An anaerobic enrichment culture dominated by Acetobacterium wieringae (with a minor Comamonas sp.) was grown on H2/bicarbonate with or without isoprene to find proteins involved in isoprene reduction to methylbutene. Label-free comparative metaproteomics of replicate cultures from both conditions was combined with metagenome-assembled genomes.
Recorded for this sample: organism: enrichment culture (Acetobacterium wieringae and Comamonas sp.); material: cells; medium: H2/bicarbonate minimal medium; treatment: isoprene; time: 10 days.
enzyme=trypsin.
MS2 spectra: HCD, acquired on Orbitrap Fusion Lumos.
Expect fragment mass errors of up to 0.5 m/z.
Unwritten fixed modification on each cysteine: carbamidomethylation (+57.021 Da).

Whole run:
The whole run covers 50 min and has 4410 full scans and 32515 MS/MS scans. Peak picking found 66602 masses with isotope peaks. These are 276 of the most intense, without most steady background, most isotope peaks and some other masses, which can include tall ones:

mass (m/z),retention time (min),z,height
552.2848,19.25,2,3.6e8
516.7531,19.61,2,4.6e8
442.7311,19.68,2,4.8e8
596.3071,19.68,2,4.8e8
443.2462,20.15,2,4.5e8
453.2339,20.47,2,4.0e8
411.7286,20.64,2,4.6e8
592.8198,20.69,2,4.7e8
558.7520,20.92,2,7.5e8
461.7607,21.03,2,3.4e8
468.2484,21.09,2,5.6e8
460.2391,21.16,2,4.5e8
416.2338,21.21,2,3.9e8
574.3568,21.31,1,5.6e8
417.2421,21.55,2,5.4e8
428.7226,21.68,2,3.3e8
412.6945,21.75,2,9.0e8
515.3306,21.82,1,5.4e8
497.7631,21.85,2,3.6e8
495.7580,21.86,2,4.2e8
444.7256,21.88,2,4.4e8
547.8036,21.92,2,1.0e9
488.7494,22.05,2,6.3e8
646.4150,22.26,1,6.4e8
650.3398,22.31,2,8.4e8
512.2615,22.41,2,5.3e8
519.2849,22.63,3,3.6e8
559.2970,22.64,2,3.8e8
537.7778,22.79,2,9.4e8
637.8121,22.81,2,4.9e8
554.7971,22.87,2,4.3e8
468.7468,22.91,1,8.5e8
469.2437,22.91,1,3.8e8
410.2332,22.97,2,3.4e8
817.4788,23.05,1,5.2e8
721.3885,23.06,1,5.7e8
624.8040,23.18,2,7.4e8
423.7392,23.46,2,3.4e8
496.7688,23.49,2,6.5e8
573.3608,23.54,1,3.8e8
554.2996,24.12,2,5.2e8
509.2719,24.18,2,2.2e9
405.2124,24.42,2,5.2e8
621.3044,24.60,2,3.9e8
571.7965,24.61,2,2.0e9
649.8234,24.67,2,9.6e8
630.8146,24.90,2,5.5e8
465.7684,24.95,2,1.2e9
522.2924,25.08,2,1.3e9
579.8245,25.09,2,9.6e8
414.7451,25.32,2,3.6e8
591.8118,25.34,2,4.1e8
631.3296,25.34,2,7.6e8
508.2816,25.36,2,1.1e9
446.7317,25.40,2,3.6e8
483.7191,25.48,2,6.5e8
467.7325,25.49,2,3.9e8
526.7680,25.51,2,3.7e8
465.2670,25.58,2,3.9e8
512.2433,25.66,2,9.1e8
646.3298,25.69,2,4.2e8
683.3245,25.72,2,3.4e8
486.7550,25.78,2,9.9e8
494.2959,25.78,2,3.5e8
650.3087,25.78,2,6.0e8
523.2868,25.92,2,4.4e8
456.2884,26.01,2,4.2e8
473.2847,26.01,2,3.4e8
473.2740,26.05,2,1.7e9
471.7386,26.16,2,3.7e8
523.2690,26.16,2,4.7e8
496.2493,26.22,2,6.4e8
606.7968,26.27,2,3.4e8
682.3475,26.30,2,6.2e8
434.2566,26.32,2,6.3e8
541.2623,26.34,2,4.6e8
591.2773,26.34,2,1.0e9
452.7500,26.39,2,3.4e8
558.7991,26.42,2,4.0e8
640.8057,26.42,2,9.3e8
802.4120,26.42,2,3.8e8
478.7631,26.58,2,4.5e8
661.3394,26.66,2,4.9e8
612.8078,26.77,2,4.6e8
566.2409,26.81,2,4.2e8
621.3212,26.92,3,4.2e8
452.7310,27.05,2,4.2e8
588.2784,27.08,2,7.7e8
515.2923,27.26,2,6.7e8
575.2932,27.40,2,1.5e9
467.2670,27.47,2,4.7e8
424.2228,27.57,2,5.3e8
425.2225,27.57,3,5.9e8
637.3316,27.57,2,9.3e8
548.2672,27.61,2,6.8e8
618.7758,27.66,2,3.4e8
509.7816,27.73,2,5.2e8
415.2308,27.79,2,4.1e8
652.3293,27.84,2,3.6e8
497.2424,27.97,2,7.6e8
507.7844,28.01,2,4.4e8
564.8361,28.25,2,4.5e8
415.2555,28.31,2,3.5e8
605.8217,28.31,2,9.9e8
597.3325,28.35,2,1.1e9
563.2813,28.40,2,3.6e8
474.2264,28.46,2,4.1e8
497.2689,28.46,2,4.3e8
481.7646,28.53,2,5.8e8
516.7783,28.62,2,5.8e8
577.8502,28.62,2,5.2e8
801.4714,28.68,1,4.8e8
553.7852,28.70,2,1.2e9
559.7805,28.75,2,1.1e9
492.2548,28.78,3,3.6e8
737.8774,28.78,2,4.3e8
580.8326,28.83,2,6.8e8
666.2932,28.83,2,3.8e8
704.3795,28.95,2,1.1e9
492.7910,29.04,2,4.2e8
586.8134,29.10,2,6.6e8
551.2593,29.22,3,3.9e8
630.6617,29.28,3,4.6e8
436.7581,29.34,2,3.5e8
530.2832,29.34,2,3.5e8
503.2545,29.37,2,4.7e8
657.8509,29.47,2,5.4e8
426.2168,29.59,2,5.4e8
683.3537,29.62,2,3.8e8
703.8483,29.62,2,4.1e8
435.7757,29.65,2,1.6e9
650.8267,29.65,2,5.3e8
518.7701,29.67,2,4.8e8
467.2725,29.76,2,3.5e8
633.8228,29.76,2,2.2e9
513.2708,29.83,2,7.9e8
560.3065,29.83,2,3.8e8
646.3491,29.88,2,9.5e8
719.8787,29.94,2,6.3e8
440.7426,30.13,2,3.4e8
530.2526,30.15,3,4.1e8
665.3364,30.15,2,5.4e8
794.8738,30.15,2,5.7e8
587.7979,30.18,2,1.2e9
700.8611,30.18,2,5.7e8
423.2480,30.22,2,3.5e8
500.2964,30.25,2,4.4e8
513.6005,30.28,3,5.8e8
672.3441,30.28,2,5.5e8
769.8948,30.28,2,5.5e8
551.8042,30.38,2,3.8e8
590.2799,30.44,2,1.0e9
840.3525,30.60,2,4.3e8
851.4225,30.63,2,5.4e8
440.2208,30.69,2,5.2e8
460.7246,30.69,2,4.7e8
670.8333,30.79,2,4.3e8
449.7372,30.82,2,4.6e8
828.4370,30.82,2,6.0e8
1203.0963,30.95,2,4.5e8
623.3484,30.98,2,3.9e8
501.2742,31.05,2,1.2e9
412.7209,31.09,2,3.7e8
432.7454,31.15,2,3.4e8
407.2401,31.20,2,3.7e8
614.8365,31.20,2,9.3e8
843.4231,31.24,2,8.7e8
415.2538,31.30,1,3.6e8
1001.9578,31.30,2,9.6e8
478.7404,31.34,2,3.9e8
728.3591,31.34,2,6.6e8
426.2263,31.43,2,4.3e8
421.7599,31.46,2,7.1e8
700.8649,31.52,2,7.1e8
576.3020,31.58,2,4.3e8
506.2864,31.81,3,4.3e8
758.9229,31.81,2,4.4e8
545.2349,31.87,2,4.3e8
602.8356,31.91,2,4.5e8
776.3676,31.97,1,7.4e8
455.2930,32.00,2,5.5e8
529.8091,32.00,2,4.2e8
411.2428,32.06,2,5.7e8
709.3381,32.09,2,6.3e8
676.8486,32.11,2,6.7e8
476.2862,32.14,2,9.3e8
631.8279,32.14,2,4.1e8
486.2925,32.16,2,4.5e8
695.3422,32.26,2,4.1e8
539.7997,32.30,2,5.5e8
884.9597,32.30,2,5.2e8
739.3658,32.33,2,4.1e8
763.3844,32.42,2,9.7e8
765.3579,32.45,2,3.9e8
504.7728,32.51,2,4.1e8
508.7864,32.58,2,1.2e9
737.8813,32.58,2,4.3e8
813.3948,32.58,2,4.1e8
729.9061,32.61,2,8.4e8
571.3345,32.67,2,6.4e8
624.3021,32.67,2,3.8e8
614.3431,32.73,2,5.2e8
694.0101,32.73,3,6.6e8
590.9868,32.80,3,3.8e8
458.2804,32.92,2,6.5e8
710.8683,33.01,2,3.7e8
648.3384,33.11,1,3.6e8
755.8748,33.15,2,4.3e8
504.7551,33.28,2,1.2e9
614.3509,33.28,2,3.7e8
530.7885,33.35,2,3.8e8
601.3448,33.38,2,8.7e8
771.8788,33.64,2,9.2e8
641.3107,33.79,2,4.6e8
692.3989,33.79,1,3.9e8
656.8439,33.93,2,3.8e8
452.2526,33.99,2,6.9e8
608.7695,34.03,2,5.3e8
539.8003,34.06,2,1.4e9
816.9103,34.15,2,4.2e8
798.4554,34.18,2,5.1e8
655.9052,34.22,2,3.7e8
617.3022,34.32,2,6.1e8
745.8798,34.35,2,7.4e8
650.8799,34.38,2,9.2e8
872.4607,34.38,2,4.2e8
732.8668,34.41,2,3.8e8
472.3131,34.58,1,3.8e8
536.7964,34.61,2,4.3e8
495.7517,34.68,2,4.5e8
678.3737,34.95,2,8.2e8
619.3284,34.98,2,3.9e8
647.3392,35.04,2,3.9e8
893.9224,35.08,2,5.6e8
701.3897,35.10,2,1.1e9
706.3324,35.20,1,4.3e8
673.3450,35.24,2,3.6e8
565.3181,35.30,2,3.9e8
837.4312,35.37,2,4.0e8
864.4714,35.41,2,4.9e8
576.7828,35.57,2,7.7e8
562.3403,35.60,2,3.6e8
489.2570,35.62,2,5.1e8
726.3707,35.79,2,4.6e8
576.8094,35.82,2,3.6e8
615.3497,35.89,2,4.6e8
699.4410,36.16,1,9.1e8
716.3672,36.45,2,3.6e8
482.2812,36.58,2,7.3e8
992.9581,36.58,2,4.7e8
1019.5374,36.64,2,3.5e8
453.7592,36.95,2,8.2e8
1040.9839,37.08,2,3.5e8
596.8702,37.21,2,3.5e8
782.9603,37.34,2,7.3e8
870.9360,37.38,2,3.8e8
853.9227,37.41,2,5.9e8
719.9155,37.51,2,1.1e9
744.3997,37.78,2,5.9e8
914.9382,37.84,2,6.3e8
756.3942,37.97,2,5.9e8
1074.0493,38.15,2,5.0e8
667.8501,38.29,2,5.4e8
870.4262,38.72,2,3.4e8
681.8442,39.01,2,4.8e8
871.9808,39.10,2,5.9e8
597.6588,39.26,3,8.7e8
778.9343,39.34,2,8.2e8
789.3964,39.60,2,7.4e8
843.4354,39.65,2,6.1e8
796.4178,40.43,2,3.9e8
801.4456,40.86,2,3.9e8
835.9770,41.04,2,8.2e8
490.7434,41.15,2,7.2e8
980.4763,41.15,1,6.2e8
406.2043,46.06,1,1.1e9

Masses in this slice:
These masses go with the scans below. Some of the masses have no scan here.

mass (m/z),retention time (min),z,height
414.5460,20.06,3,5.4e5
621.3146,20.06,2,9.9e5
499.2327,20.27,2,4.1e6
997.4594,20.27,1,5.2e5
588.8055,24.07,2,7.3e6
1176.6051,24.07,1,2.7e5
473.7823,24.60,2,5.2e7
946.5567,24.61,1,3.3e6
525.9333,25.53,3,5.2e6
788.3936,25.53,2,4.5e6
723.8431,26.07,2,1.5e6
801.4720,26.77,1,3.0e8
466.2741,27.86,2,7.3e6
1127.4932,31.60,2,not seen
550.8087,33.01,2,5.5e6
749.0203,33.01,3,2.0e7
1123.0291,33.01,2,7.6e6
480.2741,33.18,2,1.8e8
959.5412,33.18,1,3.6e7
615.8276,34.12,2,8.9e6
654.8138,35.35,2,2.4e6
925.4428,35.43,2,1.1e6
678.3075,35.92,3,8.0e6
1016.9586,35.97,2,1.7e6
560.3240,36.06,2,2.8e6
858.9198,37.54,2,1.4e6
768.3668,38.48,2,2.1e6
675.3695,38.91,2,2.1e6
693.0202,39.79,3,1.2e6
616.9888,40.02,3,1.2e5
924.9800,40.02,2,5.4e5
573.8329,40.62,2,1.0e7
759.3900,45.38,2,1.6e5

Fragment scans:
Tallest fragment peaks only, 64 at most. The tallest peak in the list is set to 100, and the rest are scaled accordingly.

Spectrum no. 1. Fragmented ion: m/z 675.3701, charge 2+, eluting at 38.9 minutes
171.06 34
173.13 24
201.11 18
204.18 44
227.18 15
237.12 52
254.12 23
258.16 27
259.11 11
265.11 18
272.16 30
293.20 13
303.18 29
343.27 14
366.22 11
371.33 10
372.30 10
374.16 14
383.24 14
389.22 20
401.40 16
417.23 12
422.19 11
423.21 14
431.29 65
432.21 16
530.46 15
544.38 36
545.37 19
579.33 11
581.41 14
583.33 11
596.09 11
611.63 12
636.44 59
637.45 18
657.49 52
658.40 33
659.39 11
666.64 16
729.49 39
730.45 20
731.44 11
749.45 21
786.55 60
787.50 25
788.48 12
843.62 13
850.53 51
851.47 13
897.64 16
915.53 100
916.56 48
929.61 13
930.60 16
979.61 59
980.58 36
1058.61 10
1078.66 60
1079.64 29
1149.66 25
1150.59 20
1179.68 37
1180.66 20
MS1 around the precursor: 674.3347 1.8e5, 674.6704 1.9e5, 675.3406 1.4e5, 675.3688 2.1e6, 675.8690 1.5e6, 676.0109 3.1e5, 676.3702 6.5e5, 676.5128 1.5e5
Peak labels: y(2) 204.18, y(3) 303.18, y(4) 374.16, y(5) 431.29, y(6) 544.38, y(7) 657.49, y(8) 786.55, y(9) 915.53, y(10) 1078.66, y(11) 1179.68, b(2) 171.06, b(3) 272.16, b(3)-H2O 254.12, b(4)-H2O 417.23, p-H2O^2 666.64, y(5) iso1 432.21, y(8) iso1 787.50, y(9) iso1 916.56, y(10) iso1 1079.64, y(11) iso1 1180.66
Interpretation: GLTYEELLGAVGK
P(correct): 99%

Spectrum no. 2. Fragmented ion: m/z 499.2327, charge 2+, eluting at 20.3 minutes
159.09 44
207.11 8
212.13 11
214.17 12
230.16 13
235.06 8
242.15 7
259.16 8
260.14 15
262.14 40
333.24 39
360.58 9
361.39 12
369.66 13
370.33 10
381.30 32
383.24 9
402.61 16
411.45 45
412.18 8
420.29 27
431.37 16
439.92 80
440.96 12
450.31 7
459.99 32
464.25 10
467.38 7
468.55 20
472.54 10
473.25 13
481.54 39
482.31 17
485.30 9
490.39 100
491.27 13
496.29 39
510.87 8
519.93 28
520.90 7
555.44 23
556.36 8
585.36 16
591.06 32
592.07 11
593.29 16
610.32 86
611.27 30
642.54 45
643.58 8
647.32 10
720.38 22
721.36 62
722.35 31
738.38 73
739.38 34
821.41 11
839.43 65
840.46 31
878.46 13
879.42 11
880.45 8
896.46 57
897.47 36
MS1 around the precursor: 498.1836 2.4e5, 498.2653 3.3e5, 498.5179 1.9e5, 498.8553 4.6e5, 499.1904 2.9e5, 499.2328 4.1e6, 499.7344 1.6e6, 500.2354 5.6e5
Peak labels: y(2) 262.14, y(3) 333.24, y(4) 496.29, y(5) 610.32, y(6) 738.38, y(7) 839.43, y(7)^2 420.29, y(8) 896.46, b(2) 159.09, b(3) 260.14, y(5)-NH3 593.29, y(6)-H2O 720.38, y(7)-H2O 821.41, y(8)-H2O 878.46, b(3)-H2O 242.15, b(5)-NH3 485.30, b(6)-H2O 647.32, p-H2O^2 490.39, y(5) iso1 611.27, y(6) iso1 739.38, y(7) iso1 840.46, y(8) iso1 897.47
Interpretation: TGTQNYADK
P(correct): 99%

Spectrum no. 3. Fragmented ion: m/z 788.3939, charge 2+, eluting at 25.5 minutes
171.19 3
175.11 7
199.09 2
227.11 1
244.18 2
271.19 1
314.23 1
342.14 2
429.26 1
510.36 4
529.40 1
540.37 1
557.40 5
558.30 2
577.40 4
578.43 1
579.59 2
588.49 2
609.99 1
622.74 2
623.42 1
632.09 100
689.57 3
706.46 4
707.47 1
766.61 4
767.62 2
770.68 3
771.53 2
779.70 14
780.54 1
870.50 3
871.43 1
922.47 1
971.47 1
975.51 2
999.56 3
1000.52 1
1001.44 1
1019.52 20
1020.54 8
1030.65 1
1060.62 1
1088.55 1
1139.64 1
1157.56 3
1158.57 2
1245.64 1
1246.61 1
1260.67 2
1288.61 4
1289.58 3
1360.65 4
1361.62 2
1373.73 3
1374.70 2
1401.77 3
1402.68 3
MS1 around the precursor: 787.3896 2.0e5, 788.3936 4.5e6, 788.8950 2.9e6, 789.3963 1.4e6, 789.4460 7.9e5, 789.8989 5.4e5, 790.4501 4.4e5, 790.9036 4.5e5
Peak labels: y(1) 175.11, y(5) 577.40, y(6) 706.46, y(9) 1019.52, y(9)^2 510.36, y(11)^2 632.09, b(5) 557.40, b(8) 870.50, b(9) 999.56, b(12) 1288.61, b(13) 1401.77, y(12)-NH3 1360.65, a(2) 171.19, a(13) 1373.73, p-H2O^2 779.70, b(5) iso1 558.30, y(5) iso1 578.43, y(6) iso1 707.47, b(8) iso1 871.43, b(9) iso1 1000.52, y(9) iso1 1020.54, b(12) iso1 1289.58, y(12)-NH3 iso1 1361.62, b(13) iso1 1402.68
Interpretation: VVDSRPSEEGTMIR
P(correct): 99%

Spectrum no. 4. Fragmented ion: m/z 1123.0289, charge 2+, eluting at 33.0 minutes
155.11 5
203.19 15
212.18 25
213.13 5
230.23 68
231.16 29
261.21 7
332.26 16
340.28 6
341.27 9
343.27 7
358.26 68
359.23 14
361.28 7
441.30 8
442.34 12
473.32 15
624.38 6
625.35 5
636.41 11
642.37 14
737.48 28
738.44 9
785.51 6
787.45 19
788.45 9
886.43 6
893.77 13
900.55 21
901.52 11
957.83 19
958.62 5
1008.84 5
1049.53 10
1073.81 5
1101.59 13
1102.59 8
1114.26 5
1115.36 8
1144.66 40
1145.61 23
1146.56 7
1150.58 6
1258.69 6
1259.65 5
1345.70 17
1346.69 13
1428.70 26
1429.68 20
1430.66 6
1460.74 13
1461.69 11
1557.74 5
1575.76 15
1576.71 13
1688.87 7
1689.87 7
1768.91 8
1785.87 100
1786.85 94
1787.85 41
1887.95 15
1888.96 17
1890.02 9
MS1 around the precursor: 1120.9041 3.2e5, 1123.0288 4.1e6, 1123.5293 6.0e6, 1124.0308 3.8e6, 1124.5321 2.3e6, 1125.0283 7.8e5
Peak labels: y(2) 261.21, y(3) 358.26, y(4) 473.32, y(5) 636.41, y(6) 737.48, y(9) 1144.66, y(10) 1258.69, y(12) 1460.74, y(13) 1575.76, y(14) 1688.87, y(15) 1785.87, y(15)^2 893.77, y(16)^2 957.83, b(3) 332.26, b(7) 785.51, b(10) 1101.59, b(16) 1887.95, y(3)-H2O 340.28, y(3)-NH3 341.27, y(13)-H2O 1557.74, y(15)-NH3 1768.91, b(4)-H2O 442.34, a(2) 203.19, b(8) or y(7) 900.55, y(11) or b(12) 1345.70, p-H2O^2 1114.26, y(3) iso1 359.23, y(6) iso1 738.44, b(10) iso1 1102.59, y(9) iso1 1145.61, y(10) iso1 1259.65, y(12) iso1 1461.69, y(13) iso1 1576.71, y(14) iso1 1689.87, y(15) iso1 1786.85, b(16) iso1 1888.96
Interpretation: VMTKPIDDSNPFYTYDPNK
P(correct): 99%

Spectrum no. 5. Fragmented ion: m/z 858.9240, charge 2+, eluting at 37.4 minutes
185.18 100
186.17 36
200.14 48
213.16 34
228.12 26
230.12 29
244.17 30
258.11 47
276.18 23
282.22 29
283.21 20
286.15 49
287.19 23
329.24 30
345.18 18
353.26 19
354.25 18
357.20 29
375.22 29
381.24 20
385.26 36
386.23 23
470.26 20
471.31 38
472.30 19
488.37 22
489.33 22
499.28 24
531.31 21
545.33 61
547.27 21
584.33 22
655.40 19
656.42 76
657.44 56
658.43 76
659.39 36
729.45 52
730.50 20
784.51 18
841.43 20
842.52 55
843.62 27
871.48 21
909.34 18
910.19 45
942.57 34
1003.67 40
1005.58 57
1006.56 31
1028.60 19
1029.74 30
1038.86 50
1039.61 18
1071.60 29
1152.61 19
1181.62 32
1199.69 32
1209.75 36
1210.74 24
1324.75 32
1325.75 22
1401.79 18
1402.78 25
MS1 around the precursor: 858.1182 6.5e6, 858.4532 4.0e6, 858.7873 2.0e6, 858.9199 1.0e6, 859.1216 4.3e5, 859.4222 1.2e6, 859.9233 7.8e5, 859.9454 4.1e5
Peak labels: y(5) 488.37, y(6) 545.33, y(7) 658.43, y(8) 729.45, y(9) 842.52, y(10) 1005.58, y(11) 1152.61, y(12) 1209.75, y(13) 1324.75, b(3) 230.12, y(5)-H2O 470.26, y(5)-NH3 471.31, b(4)-H2O 375.22, b(6)-H2O 547.27, y(7) iso1 659.39, y(8) iso1 730.50, y(9) iso1 843.62, y(10) iso1 1006.56, y(12) iso1 1210.74, y(13) iso1 1325.75
Interpretation: TAGYDGFYLAIGAQGGR
P(correct): 99%

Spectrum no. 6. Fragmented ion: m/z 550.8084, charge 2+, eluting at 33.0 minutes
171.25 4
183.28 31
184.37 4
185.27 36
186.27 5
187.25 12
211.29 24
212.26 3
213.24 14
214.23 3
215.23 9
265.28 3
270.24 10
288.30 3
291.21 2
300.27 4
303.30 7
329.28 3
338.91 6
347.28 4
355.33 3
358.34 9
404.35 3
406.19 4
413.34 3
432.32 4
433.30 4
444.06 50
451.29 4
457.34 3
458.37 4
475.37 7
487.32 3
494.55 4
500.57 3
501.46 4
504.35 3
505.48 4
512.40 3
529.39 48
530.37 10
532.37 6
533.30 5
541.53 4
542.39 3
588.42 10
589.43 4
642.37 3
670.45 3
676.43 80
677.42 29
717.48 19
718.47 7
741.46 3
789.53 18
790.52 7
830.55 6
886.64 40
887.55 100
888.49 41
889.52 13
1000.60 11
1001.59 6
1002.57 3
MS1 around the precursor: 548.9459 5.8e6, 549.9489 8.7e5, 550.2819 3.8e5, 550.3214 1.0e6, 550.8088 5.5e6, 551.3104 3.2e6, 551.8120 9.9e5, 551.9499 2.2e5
Peak labels: y(2) 303.30, y(3) 432.32, y(4) 529.39, y(4)^2 265.28, y(5) 676.43, y(5)^2 338.91, y(6) 789.53, y(7) 886.64, y(7)^2 444.06, b(2) 215.23, y(4)-NH3 512.40, a(2) 187.25, y(4) iso1 530.37, y(5) iso1 677.42, y(6) iso1 790.52
Interpretation: LTPIFPEQR
P(correct): 95%

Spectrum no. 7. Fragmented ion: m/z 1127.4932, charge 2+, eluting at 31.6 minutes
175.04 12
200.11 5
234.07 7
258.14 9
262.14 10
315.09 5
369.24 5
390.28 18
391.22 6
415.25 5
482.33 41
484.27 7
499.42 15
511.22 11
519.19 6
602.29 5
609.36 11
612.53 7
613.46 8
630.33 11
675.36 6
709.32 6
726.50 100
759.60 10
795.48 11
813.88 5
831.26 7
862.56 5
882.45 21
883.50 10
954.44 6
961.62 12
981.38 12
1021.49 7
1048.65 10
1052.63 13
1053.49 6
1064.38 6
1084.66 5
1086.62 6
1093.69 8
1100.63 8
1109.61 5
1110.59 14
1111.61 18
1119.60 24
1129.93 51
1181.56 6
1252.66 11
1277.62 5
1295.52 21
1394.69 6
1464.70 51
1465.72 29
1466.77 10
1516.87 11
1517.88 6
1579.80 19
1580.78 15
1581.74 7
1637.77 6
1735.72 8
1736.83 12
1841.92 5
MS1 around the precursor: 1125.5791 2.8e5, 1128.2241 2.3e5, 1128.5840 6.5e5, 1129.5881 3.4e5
Peak labels: y(5) 609.36, y(7) 795.48, y(8) 882.45, y(9) 981.38, y(10) 1052.63, y(11) 1181.56, y(12) 1252.66, y(14) 1464.70, y(15) 1579.80, y(17) 1735.72, b(2) 262.14, b(3) 390.28, b(4) 519.19, b(6) 675.36, b(15) 1516.87, y(2)-H2O 258.14, a(2) 234.07, b(3) iso1 391.22, y(8) iso1 883.50, y(10) iso1 1053.49, y(14) iso1 1465.72, b(15) iso1 1517.88, y(15) iso1 1580.78
Interpretation: NFQEGVDPDAEAVSGETMTEK
P(correct): 99%

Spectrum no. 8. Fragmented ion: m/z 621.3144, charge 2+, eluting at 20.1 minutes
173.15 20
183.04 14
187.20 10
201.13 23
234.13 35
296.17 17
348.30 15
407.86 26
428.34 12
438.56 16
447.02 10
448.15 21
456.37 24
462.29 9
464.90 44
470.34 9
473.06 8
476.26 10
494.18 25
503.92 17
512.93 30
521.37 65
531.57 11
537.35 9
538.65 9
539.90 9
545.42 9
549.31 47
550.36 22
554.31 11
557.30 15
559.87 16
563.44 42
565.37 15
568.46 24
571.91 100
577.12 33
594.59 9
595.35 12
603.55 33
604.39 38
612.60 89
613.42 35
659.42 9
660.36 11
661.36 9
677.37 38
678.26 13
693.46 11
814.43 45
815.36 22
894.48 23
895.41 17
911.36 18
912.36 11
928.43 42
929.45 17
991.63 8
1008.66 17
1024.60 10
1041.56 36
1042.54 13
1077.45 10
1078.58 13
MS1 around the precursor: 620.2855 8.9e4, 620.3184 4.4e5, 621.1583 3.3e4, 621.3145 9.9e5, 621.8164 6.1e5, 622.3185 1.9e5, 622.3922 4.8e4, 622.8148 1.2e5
Peak labels: y(2) 234.13, y(3) 348.30, y(4) 462.29, y(5) 549.31, y(6) 677.37, y(7) 814.43, y(7)^2 407.86, y(8) 928.43, y(8)^2 464.90, y(9) 1041.56, y(9)^2 521.37, y(10)^2 571.91, b(2) 201.13, b(4) 428.34, b(5) 565.37, b(6) 693.46, b(8) 894.48, b(9) 1008.66, y(6)-NH3 660.36, b(3)-H2O 296.17, b(10)-H2O 1077.45, b(10)-NH3 1078.58, a(2) 173.15, a(5) 537.35, p-H2O^2 612.60, y(5) iso1 550.36, y(6) iso1 678.26, y(7) iso1 815.36, b(8) iso1 895.41, y(8) iso1 929.45, y(9) iso1 1042.54
Interpretation: VTLNHQSNNSK
P(correct): 99%

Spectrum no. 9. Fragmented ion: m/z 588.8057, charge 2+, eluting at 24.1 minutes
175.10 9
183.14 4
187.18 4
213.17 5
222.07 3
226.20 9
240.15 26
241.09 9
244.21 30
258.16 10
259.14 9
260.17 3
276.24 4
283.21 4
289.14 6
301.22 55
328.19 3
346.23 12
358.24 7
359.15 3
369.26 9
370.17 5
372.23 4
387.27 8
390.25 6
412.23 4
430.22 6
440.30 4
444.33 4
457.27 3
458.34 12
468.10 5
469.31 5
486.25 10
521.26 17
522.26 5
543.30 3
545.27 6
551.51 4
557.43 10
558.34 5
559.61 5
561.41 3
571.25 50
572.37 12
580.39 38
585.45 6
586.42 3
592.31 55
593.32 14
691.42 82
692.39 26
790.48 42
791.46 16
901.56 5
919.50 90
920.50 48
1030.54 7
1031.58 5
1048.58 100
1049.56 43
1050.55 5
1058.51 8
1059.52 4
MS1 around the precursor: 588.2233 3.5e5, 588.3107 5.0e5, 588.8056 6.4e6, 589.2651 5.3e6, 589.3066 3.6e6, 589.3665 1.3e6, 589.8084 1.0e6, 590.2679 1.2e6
Peak labels: y(1) 175.10, y(2) 276.24, y(3) 390.25, y(4) 521.26, y(5) 592.31, y(6) 691.42, y(6)^2 346.23, y(7) 790.48, y(8) 919.50, y(9) 1048.58, b(2) 258.16, b(3) 387.27, b(4) 486.25, b(5) 585.45, y(3)-H2O 372.23, y(9)-H2O 1030.54, b(2)-H2O 240.15, b(3)-H2O 369.26, b(4)-NH3 469.31, a(4) 458.34, y(4) iso1 522.26, b(5) iso1 586.42, y(5) iso1 593.32, y(6) iso1 692.39, y(7) iso1 791.46, y(8) iso1 920.50, y(9) iso1 1049.56
Interpretation: KEEVVAMNTR
P(correct): 99%

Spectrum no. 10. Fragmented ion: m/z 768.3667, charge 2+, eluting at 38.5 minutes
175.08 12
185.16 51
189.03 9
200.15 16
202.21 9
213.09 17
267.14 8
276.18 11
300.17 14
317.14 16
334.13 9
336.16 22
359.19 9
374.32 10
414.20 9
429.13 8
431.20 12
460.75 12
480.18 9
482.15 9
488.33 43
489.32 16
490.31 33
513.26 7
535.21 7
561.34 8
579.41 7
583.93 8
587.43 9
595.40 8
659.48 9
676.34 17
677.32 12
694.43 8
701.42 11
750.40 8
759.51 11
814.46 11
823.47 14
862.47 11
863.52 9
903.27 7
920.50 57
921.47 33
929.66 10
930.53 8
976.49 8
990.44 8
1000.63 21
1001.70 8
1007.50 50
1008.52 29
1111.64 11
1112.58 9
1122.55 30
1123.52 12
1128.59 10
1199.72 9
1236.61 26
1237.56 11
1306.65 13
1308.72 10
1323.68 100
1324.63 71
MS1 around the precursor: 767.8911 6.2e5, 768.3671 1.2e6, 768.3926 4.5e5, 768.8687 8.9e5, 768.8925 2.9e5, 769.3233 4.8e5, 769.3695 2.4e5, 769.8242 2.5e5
Peak labels: y(1) 175.08, y(3) 490.31, y(4) 676.34, y(5) 823.47, y(6) 920.50, y(6)^2 460.75, y(7) 1007.50, y(8) 1122.55, y(9) 1236.61, y(10) 1323.68, b(2) 213.09, b(3) 300.17, b(4) 414.20, y(7)-NH3 990.44, a(2) 185.16, p-H2O^2 759.51, y(6) iso1 921.47, y(7) iso1 1008.52, y(8) iso1 1123.52, y(9) iso1 1237.56, y(10) iso1 1324.63
Interpretation: LVSNDSPFWWER
P(correct): 99%

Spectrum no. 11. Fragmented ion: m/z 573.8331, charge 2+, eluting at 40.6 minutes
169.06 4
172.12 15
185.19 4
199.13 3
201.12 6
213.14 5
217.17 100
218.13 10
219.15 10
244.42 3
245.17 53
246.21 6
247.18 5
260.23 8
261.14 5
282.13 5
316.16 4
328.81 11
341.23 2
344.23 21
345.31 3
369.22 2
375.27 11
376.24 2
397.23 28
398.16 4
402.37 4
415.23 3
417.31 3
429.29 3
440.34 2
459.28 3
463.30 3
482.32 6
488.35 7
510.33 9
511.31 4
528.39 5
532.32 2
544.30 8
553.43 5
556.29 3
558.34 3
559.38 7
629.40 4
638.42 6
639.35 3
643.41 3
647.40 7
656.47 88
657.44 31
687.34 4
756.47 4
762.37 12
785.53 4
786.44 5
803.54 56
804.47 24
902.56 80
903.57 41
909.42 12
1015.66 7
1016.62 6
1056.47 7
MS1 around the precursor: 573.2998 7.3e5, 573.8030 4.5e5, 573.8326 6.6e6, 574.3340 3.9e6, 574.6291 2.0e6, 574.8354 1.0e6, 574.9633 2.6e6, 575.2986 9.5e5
Peak labels: y(2) 260.23, y(3) 375.27, y(4) 488.35, y(5) 559.38, y(6) 656.47, y(6)^2 328.81, y(7) 803.54, y(7)^2 402.37, y(8) 902.56, y(9) 1015.66, b(2) 245.17, b(3) 344.23, y(6)-H2O 638.42, y(7)-H2O 785.53, y(7)-NH3 786.44, a(2) 217.17, a(3) 316.16, a(4) 463.30, y(3) iso1 376.24, y(6) iso1 657.44, y(7) iso1 804.47, y(8) iso1 903.57
Interpretation: MIVFPAIDLK
P(correct): 99%

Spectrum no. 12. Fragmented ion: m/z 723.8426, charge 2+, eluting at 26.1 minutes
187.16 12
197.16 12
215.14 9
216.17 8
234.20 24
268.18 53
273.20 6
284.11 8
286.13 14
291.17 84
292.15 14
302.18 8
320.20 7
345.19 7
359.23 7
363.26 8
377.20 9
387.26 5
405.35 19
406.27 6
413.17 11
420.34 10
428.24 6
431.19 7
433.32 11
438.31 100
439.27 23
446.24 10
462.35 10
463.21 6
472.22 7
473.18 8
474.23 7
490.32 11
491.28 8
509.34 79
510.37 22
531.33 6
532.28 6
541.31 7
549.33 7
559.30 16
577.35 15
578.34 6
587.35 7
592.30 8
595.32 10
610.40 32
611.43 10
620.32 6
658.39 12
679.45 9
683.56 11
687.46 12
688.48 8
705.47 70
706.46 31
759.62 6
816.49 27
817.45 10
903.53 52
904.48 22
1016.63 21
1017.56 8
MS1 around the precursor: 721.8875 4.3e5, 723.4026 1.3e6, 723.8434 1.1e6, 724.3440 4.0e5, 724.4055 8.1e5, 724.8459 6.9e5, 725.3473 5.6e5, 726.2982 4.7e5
Peak labels: y(3) 345.19, y(4) 473.18, y(5) 587.35, y(6) 658.39, y(7) 759.62, y(8) 816.49, y(9) 903.53, y(10) 1016.63, b(3) 302.18, b(4) 431.19, b(3)-H2O 284.11, b(4)-H2O 413.17, y(8) iso1 817.45, y(9) iso1 904.48, y(10) iso1 1017.56
Interpretation: EDGELSGTANQGLR
P(correct): 90%

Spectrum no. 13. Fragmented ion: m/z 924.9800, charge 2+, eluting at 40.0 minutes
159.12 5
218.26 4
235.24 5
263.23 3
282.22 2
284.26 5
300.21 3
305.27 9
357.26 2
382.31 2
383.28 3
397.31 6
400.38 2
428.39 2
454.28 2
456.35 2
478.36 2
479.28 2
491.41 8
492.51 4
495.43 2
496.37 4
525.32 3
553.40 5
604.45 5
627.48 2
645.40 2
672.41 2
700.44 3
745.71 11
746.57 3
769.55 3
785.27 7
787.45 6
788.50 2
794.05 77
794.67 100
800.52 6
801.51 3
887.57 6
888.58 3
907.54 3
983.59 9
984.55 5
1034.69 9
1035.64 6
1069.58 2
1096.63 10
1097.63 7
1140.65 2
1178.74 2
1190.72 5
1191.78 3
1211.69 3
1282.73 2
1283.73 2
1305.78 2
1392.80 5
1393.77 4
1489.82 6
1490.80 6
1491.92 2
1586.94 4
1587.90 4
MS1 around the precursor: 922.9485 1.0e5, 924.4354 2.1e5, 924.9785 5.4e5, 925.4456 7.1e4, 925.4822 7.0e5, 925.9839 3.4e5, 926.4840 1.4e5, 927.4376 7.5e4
Peak labels: y(2) 218.26, y(3) 305.27, y(4) 491.41, y(5) 604.45, y(7) 800.52, y(8) 887.57, y(9) 1034.69, y(11) 1190.72, y(12) 1305.78, y(13) 1392.80, y(14) 1489.82, y(14)^2 745.71, y(15) 1586.94, y(15)^2 794.05, b(2) 263.23, a(2) 235.24, a(8) 787.45, imm W 159.12, y(7) iso1 801.51, y(8) iso1 888.58, y(9) iso1 1035.64, y(11) iso1 1191.78, y(13) iso1 1393.77, y(14) iso1 1490.80, y(15) iso1 1587.90
Interpretation: YVPPSDGVFSPVLWSAK
P(correct): 99%

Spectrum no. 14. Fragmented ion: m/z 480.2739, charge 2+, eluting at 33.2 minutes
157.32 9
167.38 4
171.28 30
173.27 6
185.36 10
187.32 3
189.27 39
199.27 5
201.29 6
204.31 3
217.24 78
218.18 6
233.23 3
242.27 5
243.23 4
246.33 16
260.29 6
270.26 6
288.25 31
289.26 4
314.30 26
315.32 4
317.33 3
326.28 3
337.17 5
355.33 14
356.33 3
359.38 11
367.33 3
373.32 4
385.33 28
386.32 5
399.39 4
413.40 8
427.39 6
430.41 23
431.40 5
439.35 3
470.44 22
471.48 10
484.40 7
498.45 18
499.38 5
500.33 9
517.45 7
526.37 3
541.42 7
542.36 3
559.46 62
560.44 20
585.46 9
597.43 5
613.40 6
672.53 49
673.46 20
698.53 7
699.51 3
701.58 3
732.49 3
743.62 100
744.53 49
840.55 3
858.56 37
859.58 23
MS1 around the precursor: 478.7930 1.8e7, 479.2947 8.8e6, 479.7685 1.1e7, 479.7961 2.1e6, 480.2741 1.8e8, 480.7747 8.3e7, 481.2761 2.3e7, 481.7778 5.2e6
Peak labels: y(2) 246.33, y(3) 359.38, y(4) 430.41, y(5) 559.46, y(6) 672.53, y(7) 743.62, y(8) 858.56, b(2) 217.24, b(3) 288.25, y(4)-NH3 413.40, y(5)-H2O 541.42, y(8)-H2O 840.55, b(2)-H2O 199.27, b(3)-H2O 270.26, a(2) 189.27, a(3) 260.29, a(4) 373.32, y(4) iso1 431.40, y(5) iso1 560.44, y(6) iso1 673.46, y(7) iso1 744.53, y(8) iso1 859.58
Interpretation: TDAIEALVK
P(correct): 99%

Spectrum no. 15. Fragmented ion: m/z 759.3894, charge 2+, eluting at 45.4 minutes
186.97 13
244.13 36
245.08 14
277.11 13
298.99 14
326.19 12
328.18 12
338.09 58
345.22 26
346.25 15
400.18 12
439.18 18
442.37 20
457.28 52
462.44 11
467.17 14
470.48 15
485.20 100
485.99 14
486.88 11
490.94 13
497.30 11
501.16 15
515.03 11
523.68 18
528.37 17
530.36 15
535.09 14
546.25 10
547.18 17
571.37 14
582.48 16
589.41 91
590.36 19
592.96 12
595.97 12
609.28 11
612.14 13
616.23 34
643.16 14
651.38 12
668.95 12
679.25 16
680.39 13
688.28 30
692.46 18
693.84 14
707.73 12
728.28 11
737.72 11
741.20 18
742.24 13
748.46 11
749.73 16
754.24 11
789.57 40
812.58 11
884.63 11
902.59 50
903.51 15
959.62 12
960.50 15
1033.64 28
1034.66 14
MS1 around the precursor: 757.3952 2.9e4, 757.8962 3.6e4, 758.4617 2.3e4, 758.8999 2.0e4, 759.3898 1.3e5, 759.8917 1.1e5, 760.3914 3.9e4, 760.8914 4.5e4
Peak labels: y(2) 244.13, y(3) 345.22, y(5) 589.41, y(6) 688.28, y(7) 789.57, y(8) 902.59, y(9) 1033.64, b(3) 338.09, b(4) 485.20, b(5) 616.23, y(3)-NH3 328.18, y(5)-H2O 571.37, b(4)-H2O 467.17, a(4) 457.28, y(5) iso1 590.36, y(8) iso1 903.51, y(9) iso1 1034.66
Interpretation: (pyro)-QPEFMLTVPFTPK
P(correct): 99%

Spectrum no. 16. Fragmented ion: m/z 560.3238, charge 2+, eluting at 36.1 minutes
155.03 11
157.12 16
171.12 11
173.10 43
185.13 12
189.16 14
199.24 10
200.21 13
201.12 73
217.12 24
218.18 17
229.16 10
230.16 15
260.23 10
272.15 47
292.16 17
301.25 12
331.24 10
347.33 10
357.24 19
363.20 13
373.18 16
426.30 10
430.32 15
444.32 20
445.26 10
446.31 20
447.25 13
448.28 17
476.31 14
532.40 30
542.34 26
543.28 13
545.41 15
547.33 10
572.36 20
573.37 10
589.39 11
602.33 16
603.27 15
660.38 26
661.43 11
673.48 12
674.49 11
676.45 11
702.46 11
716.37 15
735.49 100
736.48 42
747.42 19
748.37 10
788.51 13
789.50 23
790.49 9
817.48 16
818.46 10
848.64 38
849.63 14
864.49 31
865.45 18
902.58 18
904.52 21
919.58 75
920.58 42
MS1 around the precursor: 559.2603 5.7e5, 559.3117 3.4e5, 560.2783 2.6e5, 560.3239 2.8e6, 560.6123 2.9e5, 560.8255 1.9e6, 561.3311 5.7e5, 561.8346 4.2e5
Peak labels: y(2) 260.23, y(3) 373.18, y(4) 444.32, y(5) 572.36, y(6) 735.49, y(7) 848.64, y(8) 919.58, b(2) 201.12, b(3) 272.15, b(6) 676.45, b(7) 747.42, y(4)-H2O 426.30, y(8)-NH3 902.58, a(2) 173.10, a(4) 357.24, y(5) iso1 573.37, y(6) iso1 736.48, b(7) iso1 748.37, y(7) iso1 849.63, y(8) iso1 920.58
Interpretation: AEAIYQALLK
P(correct): 99%

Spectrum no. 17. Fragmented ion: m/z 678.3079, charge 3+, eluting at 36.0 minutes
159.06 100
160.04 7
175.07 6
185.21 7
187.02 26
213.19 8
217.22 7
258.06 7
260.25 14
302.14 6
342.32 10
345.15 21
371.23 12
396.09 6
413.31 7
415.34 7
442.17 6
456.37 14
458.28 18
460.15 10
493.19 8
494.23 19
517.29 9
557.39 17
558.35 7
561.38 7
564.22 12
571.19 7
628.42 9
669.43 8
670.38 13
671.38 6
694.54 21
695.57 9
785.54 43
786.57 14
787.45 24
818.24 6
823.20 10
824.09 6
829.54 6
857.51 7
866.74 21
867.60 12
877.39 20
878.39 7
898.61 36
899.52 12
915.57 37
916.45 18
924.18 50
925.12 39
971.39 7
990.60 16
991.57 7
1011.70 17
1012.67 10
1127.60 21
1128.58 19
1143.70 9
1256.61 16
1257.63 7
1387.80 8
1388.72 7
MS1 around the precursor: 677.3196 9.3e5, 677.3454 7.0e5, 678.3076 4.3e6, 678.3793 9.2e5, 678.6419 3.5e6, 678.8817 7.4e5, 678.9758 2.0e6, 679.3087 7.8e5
Peak labels: y(2) 260.25, y(4) 517.29, y(7) 877.39, y(8) 990.60, y(9) 1127.60, y(9)^2 564.22, y(10) 1256.61, y(11) 1387.80, y(11)^2 694.54, y(12)^2 787.45, y(14)^2 866.74, y(15)^2 924.18, b(2) 187.02, b(3) 302.14, b(5) 460.15, y(14)-H2O^2 857.51, b(5)-H2O 442.17, b(4)-H2O or y(3)-NH3 371.23, y(13)^2 or b(14)^2 823.20, imm W 159.06, y(8) iso1 991.57, y(10) iso1 1257.63, y(11) iso1 1388.72
Interpretation: SVDSAWMEHIDNMEQLK
P(correct): 99%

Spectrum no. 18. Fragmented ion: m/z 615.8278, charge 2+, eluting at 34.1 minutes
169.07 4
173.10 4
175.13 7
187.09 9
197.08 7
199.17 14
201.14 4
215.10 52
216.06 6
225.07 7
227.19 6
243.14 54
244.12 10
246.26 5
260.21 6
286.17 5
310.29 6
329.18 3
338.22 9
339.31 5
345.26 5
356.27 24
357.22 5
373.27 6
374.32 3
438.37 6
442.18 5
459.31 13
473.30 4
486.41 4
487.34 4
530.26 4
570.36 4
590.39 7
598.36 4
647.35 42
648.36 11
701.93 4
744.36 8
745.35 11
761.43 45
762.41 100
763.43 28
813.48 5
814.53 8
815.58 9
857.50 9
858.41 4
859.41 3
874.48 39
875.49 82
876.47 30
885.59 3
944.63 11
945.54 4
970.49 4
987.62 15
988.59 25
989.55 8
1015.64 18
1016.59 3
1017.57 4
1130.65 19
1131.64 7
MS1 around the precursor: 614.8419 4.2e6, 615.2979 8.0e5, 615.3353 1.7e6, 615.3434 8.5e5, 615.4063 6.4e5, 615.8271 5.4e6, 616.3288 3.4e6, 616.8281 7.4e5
Peak labels: y(1) 175.13, y(2) 246.26, y(3) 345.26, y(4) 459.31, y(5) 590.39, y(6) 647.35, y(7) 762.41, y(8) 875.49, y(8)^2 438.37, y(9) 988.59, b(2) 243.14, b(3) 356.27, y(7)-NH3 745.35, y(8)-H2O 857.50, b(3)-H2O 338.22, a(2) 215.10, b(3) iso1 357.22, y(6) iso1 648.36, y(7) iso1 763.43, y(8) iso1 876.47, y(9) iso1 989.55
Interpretation: ELILN(deam)GMNVAR
P(correct): 99%

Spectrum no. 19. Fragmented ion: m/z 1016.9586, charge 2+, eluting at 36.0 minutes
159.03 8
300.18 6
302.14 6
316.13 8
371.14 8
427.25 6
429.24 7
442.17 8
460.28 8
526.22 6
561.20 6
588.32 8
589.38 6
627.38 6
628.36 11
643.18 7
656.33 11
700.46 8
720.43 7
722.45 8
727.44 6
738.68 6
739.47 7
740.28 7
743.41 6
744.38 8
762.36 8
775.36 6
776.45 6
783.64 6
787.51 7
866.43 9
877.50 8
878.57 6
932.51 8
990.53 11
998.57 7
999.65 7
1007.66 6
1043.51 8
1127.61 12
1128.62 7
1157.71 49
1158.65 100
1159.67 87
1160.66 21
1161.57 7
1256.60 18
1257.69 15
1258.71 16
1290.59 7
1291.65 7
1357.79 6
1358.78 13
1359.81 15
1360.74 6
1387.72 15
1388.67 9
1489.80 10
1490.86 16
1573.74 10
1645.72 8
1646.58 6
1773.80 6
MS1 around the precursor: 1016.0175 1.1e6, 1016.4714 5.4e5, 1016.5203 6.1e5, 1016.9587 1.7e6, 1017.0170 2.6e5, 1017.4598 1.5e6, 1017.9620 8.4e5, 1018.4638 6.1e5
The same neutral mass as scan 17, in a different charge state and at about the same time. The peaks in common include scan 17's b(5), y(7), y(8), y(9), y(10), y(11), y(12)^2 and y(14)^2.
Peak labels: y(6) 762.36, y(7) 877.50, y(8) 990.53, y(9) 1127.61, y(10) 1256.60, y(11) 1387.72, y(12) 1573.74, y(12)^2 787.51, y(14)^2 866.43, b(3) 302.14, b(5) 460.28, b(9) 1043.51, b(14) 1645.72, b(15) 1773.80, y(6)-H2O 744.38, b(4)-H2O 371.14, b(5)-H2O 442.17, b(6)-H2O 628.36, y(7) iso1 878.57, y(10) iso1 1257.69, y(11) iso1 1388.67, b(14) iso1 1646.58
Interpretation: SVDSAWMEHIDNMEQLK
P(correct): 99%

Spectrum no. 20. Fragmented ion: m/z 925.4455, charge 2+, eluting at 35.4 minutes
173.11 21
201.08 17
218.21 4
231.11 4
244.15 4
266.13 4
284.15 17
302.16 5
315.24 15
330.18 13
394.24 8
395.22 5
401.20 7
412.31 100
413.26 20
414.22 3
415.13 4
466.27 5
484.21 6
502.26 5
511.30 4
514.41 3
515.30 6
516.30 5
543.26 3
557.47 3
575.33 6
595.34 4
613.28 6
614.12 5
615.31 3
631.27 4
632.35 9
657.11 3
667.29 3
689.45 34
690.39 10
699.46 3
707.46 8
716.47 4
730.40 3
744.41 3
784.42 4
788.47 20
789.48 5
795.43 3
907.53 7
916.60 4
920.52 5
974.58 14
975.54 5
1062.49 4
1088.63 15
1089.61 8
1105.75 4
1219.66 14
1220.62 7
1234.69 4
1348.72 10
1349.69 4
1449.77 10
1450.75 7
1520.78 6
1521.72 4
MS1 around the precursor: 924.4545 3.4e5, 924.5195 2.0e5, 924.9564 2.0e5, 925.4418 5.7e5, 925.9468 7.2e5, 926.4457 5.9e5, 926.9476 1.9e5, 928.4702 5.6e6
Peak labels: y(2) 218.21, y(3) 315.24, y(4) 412.31, y(5) 575.33, y(6) 632.35, y(7) 689.45, y(8) 788.47, y(9) 974.58, y(10) 1088.63, y(11) 1219.66, y(12) 1348.72, y(13) 1449.77, y(14) 1520.78, b(2) 201.08, b(3) 330.18, b(4) 401.20, b(5) 502.26, b(6) 631.27, b(9) 1062.49, y(4)-H2O 394.24, b(5)-H2O 484.21, b(6)-H2O 613.28, b(7)-H2O 744.41, a(2) 173.11, a(3) 302.16, p-H2O^2 916.60, y(4) iso1 413.26, y(7) iso1 690.39, y(8) iso1 789.48, y(9) iso1 975.54, y(10) iso1 1089.61, y(11) iso1 1220.62, y(12) iso1 1349.69, y(13) iso1 1450.75, y(14) iso1 1521.72
Interpretation: SLEATEMNWVGGYPPAK
P(correct): 99%

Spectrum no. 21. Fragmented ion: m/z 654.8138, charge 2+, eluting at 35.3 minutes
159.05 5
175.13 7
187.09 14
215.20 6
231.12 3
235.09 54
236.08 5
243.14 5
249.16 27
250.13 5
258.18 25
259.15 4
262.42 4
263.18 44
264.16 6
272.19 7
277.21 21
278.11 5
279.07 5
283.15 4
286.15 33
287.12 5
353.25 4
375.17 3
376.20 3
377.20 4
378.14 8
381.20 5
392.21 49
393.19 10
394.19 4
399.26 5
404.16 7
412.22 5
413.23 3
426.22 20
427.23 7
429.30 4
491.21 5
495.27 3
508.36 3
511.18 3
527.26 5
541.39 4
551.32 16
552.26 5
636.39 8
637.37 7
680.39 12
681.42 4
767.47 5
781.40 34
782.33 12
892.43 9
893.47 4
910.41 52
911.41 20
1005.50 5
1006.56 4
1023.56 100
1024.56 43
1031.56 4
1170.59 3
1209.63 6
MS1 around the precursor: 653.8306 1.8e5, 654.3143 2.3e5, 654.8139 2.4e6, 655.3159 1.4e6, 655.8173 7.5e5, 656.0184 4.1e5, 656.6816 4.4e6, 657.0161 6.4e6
Peak labels: y(1) 175.13, y(4) 404.16, y(5) 551.32, y(6) 680.39, y(7) 781.40, y(8) 910.41, y(9) 1023.56, y(10) 1209.63, b(2) 286.15, b(3) 399.26, y(2)-H2O 272.19, y(8)-H2O 892.43, y(9)-H2O 1005.50, b(3)-H2O 381.20, a(2) 258.18, imm W 159.05, y(5) iso1 552.26, y(6) iso1 681.42, y(7) iso1 782.33, y(8) iso1 911.41, y(9) iso1 1024.56
Interpretation: VWLETEFGGDR
P(correct): 99%

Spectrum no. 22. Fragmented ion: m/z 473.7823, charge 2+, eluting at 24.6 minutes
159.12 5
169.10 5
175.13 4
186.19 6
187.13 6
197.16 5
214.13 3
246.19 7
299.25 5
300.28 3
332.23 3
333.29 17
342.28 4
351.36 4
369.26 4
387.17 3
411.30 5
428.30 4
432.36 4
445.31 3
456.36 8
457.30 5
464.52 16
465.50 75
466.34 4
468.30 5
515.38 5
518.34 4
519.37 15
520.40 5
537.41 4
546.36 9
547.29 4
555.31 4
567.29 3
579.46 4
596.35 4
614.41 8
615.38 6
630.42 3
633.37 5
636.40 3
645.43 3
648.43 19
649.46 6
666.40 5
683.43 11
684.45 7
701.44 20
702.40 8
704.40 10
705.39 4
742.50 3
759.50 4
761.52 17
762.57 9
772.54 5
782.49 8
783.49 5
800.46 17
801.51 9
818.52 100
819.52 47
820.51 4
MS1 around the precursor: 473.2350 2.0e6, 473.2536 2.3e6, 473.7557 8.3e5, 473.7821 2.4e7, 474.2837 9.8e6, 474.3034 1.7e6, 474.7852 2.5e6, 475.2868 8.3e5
Peak labels: y(2) 246.19, y(3) 333.29, y(4) 432.36, y(5) 519.37, y(6) 648.43, y(7) 761.52, y(8) 818.52, b(2) 186.19, b(3) 299.25, b(4) 428.30, b(5) 515.38, b(6) 614.41, b(7) 701.44, b(8) 800.46, y(6)-H2O 630.42, b(2)-NH3 169.10, b(4)-NH3 411.30, b(6)-H2O 596.35, b(7)-H2O 683.43, b(8)-H2O 782.49, a(8) 772.54, y(5) iso1 520.40, y(6) iso1 649.46, b(7) iso1 702.40, y(7) iso1 762.57, y(8) iso1 819.52
Interpretation: KGLESVSVK
P(correct): 99%

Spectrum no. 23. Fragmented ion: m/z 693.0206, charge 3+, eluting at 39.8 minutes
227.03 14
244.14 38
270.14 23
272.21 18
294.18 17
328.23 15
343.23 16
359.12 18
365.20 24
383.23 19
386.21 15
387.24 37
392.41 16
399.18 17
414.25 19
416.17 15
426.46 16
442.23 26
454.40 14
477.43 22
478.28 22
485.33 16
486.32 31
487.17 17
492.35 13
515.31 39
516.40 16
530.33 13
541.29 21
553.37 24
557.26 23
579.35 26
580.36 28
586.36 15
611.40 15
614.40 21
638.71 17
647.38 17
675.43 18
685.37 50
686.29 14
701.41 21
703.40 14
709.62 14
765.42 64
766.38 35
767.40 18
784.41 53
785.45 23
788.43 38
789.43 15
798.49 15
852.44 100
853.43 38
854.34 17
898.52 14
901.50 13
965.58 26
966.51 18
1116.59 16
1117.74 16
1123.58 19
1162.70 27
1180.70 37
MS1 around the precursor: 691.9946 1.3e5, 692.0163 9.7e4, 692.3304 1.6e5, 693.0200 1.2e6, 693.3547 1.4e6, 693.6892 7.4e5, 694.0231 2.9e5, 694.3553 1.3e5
Peak labels: y(2) 294.18, y(3) 365.20, y(5) 579.35, y(7) 765.42, y(7)^2 383.23, y(8) 852.44, y(9) 965.58, y(11) 1123.58, y(12) 1180.70, y(13)^2 647.38, b(2) 244.14, b(3) 359.12, b(4) 416.17, b(5) 515.31, b(6) 614.40, b(8) 784.41, b(4)-NH3 399.18, a(6) 586.36, b(7) or b(15)^2 685.37, b(5) iso1 516.40, y(7) iso1 766.38, b(8) iso1 785.45, y(8) iso1 853.43, y(9) iso1 966.51
Interpretation: DQDGVVAVIGGTLSGETLAM(ox)K
P(correct): 99%

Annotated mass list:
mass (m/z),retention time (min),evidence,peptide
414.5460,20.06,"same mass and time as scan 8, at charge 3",VTLNHQSNNSK
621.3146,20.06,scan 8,VTLNHQSNNSK
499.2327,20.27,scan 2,TGTQNYADK
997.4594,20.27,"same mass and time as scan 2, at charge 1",TGTQNYADK
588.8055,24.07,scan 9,KEEVVAMNTR
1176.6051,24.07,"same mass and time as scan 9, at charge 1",KEEVVAMNTR
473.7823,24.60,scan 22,KGLESVSVK
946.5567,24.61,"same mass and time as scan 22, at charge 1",KGLESVSVK
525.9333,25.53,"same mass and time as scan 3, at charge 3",VVDSRPSEEGTMIR
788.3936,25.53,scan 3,VVDSRPSEEGTMIR
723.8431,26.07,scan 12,EDGELSGTANQGLR
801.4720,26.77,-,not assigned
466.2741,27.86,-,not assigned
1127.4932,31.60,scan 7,NFQEGVDPDAEAVSGETMTEK
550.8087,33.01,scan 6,LTPIFPEQR
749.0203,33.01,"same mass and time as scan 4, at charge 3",VMTKPIDDSNPFYTYDPNK
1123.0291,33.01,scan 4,VMTKPIDDSNPFYTYDPNK
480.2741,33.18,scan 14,TDAIEALVK
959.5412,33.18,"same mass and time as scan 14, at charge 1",TDAIEALVK
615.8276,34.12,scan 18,ELILN(deam)GMNVAR
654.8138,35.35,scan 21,VWLETEFGGDR
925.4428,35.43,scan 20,SLEATEMNWVGGYPPAK
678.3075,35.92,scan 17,SVDSAWMEHIDNMEQLK
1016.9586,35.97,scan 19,SVDSAWMEHIDNMEQLK
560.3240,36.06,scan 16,AEAIYQALLK
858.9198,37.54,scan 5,TAGYDGFYLAIGAQGGR
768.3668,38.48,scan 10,LVSNDSPFWWER
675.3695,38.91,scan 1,GLTYEELLGAVGK
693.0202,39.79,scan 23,DQDGVVAVIGGTLSGETLAM(ox)K
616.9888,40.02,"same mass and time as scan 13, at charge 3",YVPPSDGVFSPVLWSAK
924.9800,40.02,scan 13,YVPPSDGVFSPVLWSAK
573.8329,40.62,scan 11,MIVFPAIDLK
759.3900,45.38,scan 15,(pyro)-QPEFMLTVPFTPK